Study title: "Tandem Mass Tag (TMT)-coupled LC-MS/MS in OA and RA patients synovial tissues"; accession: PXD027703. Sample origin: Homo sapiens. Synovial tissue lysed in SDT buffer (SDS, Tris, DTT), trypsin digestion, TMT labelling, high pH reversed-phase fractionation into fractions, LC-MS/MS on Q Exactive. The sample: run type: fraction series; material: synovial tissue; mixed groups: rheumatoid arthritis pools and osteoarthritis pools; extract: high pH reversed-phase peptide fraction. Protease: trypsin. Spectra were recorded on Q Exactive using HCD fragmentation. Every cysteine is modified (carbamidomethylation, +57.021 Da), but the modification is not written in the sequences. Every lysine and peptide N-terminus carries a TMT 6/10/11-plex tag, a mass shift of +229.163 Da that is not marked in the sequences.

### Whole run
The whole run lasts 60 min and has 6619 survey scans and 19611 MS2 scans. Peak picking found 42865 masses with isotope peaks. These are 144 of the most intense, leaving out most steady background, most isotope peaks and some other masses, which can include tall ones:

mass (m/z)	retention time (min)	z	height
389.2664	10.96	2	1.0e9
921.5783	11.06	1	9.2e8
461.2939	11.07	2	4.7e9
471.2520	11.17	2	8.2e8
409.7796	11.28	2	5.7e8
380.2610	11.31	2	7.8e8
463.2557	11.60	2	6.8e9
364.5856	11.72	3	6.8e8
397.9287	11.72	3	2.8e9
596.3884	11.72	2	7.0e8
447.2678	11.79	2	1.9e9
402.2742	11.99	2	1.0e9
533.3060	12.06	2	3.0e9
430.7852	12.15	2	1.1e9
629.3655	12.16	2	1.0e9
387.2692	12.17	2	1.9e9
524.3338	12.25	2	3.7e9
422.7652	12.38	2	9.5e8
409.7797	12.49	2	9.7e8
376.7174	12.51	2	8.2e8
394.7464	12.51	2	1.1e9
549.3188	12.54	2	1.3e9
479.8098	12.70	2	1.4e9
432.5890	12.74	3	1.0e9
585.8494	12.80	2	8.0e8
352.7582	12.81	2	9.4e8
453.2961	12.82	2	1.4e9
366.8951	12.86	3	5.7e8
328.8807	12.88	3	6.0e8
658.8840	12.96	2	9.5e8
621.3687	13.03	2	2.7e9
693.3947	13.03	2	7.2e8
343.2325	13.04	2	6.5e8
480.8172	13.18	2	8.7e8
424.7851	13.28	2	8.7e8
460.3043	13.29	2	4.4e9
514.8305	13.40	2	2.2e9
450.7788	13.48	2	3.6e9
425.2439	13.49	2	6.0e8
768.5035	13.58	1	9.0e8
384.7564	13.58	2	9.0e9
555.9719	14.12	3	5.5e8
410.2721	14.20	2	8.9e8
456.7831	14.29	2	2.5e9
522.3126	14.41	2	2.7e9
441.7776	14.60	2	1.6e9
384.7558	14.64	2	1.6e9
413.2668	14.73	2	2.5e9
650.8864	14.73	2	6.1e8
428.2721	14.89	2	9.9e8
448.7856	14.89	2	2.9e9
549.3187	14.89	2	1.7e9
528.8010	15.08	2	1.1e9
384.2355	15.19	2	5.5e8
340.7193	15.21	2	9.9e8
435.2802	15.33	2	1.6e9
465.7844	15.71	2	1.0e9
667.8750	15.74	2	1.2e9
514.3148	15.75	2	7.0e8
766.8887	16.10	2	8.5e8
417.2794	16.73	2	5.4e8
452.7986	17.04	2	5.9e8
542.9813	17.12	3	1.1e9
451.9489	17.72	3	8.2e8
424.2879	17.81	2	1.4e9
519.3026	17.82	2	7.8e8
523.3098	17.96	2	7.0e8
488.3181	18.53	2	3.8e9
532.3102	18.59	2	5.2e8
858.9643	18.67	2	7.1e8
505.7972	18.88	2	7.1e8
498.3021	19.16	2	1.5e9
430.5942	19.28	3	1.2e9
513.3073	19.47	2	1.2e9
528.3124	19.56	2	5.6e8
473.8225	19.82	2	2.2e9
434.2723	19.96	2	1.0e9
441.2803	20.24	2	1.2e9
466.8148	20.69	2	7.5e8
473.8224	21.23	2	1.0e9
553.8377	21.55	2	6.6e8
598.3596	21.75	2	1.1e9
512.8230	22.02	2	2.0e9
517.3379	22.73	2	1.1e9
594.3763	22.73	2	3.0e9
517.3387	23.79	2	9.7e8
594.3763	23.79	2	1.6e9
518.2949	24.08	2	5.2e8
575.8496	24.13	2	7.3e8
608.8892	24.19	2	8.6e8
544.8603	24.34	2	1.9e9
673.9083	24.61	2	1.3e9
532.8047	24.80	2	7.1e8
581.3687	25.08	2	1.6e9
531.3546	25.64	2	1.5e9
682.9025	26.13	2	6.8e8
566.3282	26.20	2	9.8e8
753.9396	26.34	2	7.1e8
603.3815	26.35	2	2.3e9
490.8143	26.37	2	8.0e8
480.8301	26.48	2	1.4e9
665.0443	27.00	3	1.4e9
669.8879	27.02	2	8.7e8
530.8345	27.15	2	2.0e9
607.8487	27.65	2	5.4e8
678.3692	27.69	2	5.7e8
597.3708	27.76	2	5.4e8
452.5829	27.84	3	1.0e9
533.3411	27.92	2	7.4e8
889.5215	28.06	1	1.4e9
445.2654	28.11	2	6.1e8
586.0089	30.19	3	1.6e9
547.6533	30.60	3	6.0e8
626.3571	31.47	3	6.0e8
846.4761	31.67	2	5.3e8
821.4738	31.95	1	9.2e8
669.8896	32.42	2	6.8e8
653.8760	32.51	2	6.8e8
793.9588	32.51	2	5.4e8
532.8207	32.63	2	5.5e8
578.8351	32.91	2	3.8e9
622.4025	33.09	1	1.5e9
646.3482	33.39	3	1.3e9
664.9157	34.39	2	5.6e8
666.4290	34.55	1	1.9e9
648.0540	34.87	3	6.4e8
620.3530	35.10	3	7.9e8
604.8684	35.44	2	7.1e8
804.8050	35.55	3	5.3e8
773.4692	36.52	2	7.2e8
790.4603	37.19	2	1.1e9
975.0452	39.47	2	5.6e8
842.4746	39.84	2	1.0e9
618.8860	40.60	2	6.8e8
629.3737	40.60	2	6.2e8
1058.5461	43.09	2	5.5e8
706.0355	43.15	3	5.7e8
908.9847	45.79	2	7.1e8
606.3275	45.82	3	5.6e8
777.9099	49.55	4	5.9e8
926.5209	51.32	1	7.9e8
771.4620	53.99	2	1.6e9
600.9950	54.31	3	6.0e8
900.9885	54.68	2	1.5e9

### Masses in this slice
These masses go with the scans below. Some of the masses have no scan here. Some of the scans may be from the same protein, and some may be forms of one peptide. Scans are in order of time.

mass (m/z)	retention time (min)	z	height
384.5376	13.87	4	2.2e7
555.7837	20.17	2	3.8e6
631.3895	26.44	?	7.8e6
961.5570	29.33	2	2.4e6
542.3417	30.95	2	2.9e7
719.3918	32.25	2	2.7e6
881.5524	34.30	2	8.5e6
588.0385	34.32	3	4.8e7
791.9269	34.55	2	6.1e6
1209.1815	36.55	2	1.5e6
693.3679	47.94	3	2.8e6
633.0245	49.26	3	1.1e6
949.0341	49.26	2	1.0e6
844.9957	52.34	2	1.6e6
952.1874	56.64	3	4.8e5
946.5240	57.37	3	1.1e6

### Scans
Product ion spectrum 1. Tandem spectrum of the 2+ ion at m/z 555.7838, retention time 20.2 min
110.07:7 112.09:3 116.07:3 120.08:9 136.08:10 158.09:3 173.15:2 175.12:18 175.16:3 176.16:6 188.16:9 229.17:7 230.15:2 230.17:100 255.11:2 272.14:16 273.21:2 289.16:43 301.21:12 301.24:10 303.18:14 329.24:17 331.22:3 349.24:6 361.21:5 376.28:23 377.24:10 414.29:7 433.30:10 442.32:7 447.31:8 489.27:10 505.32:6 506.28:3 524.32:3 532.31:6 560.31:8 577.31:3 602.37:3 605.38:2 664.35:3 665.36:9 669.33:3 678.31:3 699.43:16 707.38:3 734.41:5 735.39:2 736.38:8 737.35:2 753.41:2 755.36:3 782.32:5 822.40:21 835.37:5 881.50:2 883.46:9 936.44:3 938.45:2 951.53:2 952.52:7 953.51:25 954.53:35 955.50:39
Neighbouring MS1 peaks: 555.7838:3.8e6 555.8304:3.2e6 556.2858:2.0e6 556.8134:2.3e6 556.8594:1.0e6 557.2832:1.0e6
Fragment annotation: R-NH3 immonium (112.09); F immonium (120.08); y1-NH3 (158.09); y1 (175.12); tag ion (230.17); y2-NH3 (272.14); y2 (289.16); a1 (301.24); b1 (329.24); b2 (489.27); a3 (532.31); b3 (560.31); b5 (822.40); b6 (936.44)
Top hit: VCAFDNR - firm, 99%

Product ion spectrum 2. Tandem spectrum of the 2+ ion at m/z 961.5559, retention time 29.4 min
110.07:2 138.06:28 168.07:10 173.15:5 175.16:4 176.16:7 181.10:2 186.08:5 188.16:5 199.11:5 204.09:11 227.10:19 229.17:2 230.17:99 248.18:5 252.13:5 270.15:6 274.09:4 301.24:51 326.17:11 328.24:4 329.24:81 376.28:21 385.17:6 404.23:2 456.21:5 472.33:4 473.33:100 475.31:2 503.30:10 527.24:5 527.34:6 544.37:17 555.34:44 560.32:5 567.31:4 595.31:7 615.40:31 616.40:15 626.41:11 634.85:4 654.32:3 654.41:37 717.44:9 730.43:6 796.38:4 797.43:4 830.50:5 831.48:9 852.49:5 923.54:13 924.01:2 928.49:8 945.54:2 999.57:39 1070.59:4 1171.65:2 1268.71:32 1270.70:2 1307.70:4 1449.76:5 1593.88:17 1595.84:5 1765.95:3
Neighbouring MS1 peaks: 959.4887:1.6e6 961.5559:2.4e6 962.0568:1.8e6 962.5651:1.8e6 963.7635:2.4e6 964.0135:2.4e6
Fragment annotation: internal PT-H2O (181.10); internal PT (199.11); internal PE (227.10); tag ion (230.17); internal PTA-H2O (252.13); internal PTA (270.15); a1 (301.24); internal PEV (326.17); b1 (329.24); y1 (376.28); internal PATD (385.17); internal PATDA (456.21); y2 (473.33); internal PATDAA (527.24); a3 (527.34); y3 (544.37); b3 (555.34); internal PEVPTA (595.31); y4 (615.40); a4 (626.41); y11^2 (634.85); b4 (654.41); y5 (730.43); y14^2 (797.43); y6 (831.48); b6 (852.49); b7 (923.54); y8 (999.57); y9 (1070.59); y10 (1171.65); y11 (1268.71); b11 (1307.70); b13 (1449.76); y14 (1593.88)
Top hit: VPEVPTAPATDAAPK - firm, 99%

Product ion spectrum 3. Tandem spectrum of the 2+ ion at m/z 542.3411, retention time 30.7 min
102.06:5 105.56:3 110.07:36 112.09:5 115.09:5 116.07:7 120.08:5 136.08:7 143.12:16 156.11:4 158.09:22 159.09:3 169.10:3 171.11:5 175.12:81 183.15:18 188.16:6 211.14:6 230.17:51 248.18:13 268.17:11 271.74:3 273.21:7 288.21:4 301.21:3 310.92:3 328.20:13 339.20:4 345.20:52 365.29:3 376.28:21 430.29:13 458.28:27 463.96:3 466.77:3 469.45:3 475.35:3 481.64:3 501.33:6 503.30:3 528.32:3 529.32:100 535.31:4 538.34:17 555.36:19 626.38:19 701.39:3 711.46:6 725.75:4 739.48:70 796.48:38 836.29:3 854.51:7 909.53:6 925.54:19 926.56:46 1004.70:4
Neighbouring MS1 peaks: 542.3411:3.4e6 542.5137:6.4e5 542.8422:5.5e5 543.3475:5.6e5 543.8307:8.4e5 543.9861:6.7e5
Fragment annotation: R-NH3 immonium (112.09); internal IG-CO (143.12); y1-NH3 (158.09); internal AP (169.10); internal IG (171.11); y1 (175.12); internal PI-CO (183.15); internal PI (211.14); tag ion (230.17); internal PIG (268.17); y2 (288.21); y3-NH3 (328.20); internal APIG (339.20); b1 (345.20); a2 (430.29); b2 (458.28); a3 (501.33); b3 (529.32); y5-NH3 (538.34); y5 (555.36); y7 (739.48); b6 (796.48)
Top hit: DLAPIGIR - tentative, 55%

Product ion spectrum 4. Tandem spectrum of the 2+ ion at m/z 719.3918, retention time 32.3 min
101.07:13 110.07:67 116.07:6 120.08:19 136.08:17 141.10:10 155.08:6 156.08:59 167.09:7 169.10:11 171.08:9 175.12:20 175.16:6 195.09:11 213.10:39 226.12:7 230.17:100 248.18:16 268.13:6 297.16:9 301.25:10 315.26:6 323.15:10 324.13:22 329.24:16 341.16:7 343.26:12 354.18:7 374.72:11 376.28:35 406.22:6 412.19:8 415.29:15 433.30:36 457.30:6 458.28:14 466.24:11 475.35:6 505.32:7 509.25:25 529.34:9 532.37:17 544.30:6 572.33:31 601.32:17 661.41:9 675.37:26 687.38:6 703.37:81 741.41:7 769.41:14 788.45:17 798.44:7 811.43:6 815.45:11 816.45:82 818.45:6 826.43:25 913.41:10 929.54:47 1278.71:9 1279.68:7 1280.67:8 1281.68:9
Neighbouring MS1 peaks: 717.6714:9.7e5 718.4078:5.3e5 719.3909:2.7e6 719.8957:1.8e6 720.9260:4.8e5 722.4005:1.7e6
Fragment annotation: Q immonium (101.07); H immonium (110.07); internal PA-CO (141.10); y1 (156.08); internal PA (169.10); y2-H2O (195.09); y2 (213.10); tag ion (230.17); internal PAQ (297.16); a1 (301.25); y3-H2O (323.15); y3-NH3 (324.13); b1 (329.24); y3 (341.16); internal PAQG (354.18); b2 (458.28); y5 (509.25); b3 (572.33); a4 (675.37); b4 (703.37); a5 (788.45); b5-H2O (798.44); b5 (816.45); b6 (929.54)
Top hit: VENMIIPAQGH - firm, 99%

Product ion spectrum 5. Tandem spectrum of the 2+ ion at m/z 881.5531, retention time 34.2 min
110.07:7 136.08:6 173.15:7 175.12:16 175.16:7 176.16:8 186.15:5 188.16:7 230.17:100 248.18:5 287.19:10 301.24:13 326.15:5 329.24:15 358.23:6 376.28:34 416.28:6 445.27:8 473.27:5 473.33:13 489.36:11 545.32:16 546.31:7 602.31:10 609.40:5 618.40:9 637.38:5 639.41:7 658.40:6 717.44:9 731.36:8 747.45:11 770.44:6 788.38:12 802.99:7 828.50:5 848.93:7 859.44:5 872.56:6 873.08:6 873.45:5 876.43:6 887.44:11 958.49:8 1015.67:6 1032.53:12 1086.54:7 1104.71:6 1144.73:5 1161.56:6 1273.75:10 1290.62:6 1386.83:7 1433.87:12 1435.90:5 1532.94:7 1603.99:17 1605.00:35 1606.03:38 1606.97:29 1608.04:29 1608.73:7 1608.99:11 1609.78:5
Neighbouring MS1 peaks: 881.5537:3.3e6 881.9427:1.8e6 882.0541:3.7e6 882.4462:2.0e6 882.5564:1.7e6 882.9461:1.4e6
Fragment annotation: tag ion (230.17); a1 (301.24); b1 (329.24); y1 (376.28); b2 (416.28); y2 (489.36); b3 (545.32); y6^2 (609.40); y3 (618.40); b7^2 (637.38); b4 (658.40); y8^2 (717.44); y4 (747.45); p-H2O^2 (872.56); b5 (1015.67); y5 (1104.71); b7 (1273.75); b8 (1386.83); y8 (1433.87)
Top hit: VSELKEELK - firm, 99%

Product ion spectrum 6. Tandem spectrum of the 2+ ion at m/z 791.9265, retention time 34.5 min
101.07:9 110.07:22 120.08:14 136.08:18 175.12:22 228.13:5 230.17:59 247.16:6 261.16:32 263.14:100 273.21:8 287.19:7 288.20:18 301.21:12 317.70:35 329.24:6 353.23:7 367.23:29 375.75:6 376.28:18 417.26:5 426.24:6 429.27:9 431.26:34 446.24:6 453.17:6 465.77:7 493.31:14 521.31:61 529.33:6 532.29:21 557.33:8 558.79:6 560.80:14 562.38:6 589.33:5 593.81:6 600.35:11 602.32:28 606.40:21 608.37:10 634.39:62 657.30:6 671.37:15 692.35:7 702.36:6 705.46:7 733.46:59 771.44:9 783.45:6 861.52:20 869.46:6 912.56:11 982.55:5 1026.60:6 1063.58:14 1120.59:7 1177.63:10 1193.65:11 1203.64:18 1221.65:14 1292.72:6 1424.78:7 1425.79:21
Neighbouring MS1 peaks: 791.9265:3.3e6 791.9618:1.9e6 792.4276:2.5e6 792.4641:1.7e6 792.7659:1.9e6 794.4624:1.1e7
Fragment annotation: Q immonium (101.07); H immonium (110.07); F immonium (120.08); internal VQ (228.13); tag ion (230.17); y2 (263.14); b1 (287.19); b6^2 (431.26); b7-H2O^2 (465.77); a3 (493.31); b3 (521.31); b8^2 (532.29); b9^2 (560.80); b10-H2O^2 (602.32); a4 (606.40); b4 (634.39); a5 (705.46); b5 (733.46); b6 (861.52); b8 (1063.58); b9 (1120.59); a10 (1193.65); b10-H2O (1203.64); b10 (1221.65)
Top hit: GPHLVQSDGTVPF - firm, 99%

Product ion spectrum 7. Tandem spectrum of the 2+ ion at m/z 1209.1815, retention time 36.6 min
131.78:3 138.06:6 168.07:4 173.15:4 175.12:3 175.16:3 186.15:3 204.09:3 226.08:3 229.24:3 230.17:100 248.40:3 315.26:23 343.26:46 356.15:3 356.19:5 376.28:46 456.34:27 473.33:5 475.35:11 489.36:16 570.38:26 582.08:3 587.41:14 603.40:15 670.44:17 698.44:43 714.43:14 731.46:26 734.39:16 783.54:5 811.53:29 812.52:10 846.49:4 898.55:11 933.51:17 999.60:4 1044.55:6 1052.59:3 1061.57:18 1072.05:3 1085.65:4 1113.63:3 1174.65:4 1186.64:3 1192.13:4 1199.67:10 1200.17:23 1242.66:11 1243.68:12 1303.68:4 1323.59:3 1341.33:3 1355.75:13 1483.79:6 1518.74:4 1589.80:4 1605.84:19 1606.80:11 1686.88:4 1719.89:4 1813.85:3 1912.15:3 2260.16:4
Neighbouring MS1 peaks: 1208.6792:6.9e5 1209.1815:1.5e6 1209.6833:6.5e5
Fragment annotation: tag ion (230.17); a1 (315.26); b1 (343.26); internal INQ (356.19); y1 (376.28); b2 (456.34); y2 (489.36); b3 (570.38); y3 (603.40); a4 (670.44); b4 (698.44); y4-NH3 (714.43); y4 (731.46); b5 (811.53); y5 (846.49); b6 (898.55); y6 (933.51); b7 (999.60); y7-NH3 (1044.55); y7 (1061.57); y8 (1174.65); p-H2O^2 (1200.17); b9 (1243.68); y9 (1303.68); y12-NH3 (1589.80); y12 (1606.80); b13 (1686.88); y13 (1719.89)
Top hit: IINQISTN[Deamidated]EIQSDQNLK - good, 85%

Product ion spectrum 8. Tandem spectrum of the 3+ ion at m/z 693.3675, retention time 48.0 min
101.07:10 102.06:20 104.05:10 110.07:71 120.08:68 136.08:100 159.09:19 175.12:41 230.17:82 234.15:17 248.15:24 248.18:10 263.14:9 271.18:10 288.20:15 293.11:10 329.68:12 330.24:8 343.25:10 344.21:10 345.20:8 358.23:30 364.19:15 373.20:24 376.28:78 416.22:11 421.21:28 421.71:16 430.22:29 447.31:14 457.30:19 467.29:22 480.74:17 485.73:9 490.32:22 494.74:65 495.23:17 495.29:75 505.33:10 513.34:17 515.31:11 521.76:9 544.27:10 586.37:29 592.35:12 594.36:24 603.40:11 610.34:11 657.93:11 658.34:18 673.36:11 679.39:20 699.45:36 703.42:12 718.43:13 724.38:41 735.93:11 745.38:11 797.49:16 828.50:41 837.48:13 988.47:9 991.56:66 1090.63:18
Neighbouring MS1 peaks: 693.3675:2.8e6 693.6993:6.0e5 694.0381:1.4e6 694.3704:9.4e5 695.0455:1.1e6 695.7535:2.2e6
Fragment annotation: Q immonium (101.07); E immonium (102.06); H immonium (110.07); Y immonium (136.08); y1 (175.12); tag ion (230.17); b3^2 (248.15); internal VY (263.14); y2-NH3 (271.18); y2 (288.20); internal YE (293.11); b4^2 (329.68); a2 (330.24); b2 (358.23); b5-H2O^2 (364.19); b5^2 (373.20); b6-H2O^2 (421.21); b6-NH3^2 (421.71); b6^2 (430.22); a3 (467.29); b7-H2O^2 (485.73); b7^2 (494.74); b3 (495.29); b8^2 (544.27); y5 (586.37); y10^2 (610.34); y6 (699.45); b5 (745.38); y7 (828.50); b7 (988.47); y8 (991.56); y9 (1090.63)
Top hit: GAHYSNEVYELAQVLR - firm, 99%

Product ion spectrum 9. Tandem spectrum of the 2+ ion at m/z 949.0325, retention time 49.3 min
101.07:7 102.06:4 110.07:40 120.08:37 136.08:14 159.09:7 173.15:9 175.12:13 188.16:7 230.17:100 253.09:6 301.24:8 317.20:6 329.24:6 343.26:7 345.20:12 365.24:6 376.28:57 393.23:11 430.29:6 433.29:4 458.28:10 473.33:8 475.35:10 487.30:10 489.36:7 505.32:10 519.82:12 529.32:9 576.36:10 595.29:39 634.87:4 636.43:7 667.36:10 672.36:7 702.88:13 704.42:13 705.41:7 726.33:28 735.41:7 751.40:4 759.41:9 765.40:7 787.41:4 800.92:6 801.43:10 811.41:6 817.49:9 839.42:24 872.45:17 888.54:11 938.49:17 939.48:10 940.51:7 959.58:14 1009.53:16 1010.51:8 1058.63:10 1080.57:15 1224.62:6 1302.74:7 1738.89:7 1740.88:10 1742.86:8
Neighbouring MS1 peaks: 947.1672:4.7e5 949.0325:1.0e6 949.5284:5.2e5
Fragment annotation: Q immonium (101.07); E immonium (102.06); Y immonium (136.08); tag ion (230.17); a1 (365.24); y1 (376.28); b1 (393.23); y2-H2O (487.30); y2 (505.32); y3 (576.36); b3 (595.29); y4 (704.42); b4 (726.33); y5 (817.49); b5 (839.42); y6 (888.54); b6 (938.49); p-NH3^2 (940.51); y7 (959.58); b7 (1009.53); y8 (1058.63); b8 (1080.57); y10 (1302.74)
Top hit: YSDMIVAAIQAEK - firm, 99%

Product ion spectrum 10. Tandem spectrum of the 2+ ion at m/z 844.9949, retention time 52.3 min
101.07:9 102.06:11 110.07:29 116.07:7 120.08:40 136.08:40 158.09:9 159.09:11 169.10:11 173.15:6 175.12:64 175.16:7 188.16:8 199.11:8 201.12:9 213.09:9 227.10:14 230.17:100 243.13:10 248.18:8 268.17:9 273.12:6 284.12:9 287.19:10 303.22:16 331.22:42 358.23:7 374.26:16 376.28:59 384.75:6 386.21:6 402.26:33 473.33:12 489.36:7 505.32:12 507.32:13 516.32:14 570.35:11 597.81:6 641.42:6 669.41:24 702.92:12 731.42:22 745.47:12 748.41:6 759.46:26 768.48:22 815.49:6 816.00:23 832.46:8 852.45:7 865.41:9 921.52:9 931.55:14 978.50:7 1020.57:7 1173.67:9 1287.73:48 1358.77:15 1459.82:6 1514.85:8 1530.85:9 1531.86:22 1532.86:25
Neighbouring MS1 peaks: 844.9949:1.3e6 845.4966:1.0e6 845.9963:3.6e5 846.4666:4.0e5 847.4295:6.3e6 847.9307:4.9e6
Fragment annotation: E immonium (102.06); Y immonium (136.08); y1-NH3 (158.09); y1 (175.12); tag ion (230.17); internal PAV (268.17); y2-NH3 (273.12); a1 (303.22); b1 (331.22); a2 (374.26); y3-NH3 (386.21); b2 (402.26); y4 (516.32); b4 (570.35); a5 (641.42); b5 (669.41); b6 (768.48); b7 (931.55); y8 (1020.57); b9 (1173.67); y11 (1287.73); y12 (1358.77)
Top hit: TAPAVVYIEILDR - firm, 99%

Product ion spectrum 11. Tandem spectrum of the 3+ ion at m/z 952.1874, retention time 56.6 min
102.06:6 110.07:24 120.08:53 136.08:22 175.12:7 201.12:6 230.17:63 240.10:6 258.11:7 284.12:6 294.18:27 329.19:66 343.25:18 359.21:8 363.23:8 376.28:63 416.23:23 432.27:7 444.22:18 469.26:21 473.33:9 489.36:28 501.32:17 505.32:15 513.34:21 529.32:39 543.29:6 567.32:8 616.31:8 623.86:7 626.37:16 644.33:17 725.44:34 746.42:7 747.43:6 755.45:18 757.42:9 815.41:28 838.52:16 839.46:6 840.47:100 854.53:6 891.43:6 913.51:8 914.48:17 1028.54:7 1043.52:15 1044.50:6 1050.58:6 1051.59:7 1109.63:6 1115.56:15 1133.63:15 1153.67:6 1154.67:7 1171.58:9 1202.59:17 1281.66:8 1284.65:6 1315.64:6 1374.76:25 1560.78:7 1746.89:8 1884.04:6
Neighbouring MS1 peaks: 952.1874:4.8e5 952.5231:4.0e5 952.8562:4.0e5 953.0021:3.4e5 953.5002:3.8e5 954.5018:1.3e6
Fragment annotation: E immonium (102.06); H immonium (110.07); tag ion (230.17); b1 (359.21); y1 (376.28); b2-H2O (469.26); y2 (513.34); b3 (616.31); y4 (755.45); b5 (815.41); y5 (854.53); b6 (914.48); b7 (1043.52); y8 (1153.67); y8 iso1 (1154.67); b8 (1171.58); b9 (1284.65)
Top hit: EQEAQVEQLLGM[Oxidation]VEGLVLEHK at M+1 - firm, 99%

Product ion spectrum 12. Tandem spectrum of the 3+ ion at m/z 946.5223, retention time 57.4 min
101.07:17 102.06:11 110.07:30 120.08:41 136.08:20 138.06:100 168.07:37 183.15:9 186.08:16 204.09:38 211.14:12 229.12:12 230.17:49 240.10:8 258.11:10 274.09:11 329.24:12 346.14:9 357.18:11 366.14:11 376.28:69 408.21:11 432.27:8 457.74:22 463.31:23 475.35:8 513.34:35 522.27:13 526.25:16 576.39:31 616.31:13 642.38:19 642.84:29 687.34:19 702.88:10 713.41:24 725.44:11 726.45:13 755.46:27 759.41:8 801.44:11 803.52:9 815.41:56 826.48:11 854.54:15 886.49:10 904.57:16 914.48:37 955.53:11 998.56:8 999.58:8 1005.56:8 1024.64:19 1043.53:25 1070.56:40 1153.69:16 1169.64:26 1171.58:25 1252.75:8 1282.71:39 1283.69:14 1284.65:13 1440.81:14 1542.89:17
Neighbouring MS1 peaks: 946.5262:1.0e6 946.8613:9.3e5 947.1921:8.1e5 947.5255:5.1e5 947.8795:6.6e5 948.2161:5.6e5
Fragment annotation: Q immonium (101.07); E immonium (102.06); H immonium (110.07); tag ion (230.17); internal QVE (357.18); y1 (376.28); y2 (513.34); b3 (616.31); y3 (642.38); b4 (687.34); y4 (755.46); b5 (815.41); y5 (854.54); a6 (886.49); b6 (914.48); y7 (1024.64); b7 (1043.53); y8 (1153.69); b8 (1171.58); y9 (1252.75); b9 (1284.65); y11 (1440.81)
Top hit: EQEAQVEQLLGMVEGLVLEHK - firm, 99%

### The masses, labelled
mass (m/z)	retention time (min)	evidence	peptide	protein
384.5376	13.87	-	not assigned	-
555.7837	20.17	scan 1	VCAFDNR	GIMAP1
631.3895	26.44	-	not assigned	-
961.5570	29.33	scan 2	VPEVPTAPATDAAPK	SEPTIN9
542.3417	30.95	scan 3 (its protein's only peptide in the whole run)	DLAPIGIR (uncertain)	HSD17B10, if the peptide is right (rests on one peptide)
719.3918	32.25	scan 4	VENMIIPAQGH	LMAN1
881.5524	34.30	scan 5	VSELKEELK	HNRNPU
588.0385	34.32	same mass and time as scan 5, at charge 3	VSELKEELK	HNRNPU
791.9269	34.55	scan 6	GPHLVQSDGTVPF	LMAN1
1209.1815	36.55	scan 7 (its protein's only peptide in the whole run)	IINQISTN[Deamidated]EIQSDQNLK	ANGPTL2 (rests on one peptide)
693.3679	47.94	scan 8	GAHYSNEVYELAQVLR	GIMAP1
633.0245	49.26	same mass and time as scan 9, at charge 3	YSDMIVAAIQAEK	H1-0
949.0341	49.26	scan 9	YSDMIVAAIQAEK	H1-0
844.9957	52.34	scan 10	TAPAVVYIEILDR	HTRA2
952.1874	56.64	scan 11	EQEAQVEQLLGM[Oxidation]VEGLVLEHK at M+1	GIMAP1
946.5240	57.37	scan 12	EQEAQVEQLLGMVEGLVLEHK	GIMAP1

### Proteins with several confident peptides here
- Scans 1, 8, 11 and 12: 3 peptides of GTPase IMAP family member 1 (GIMAP1, Q8WWP7). These scans cover residues 185-191 and 196-232 of its 306 residues.
- Scans 4 and 6: 2 peptides of Protein ERGIC-53 (LMAN1, P49257). These scans cover residues 54-66 and 233-243 of its 510 residues.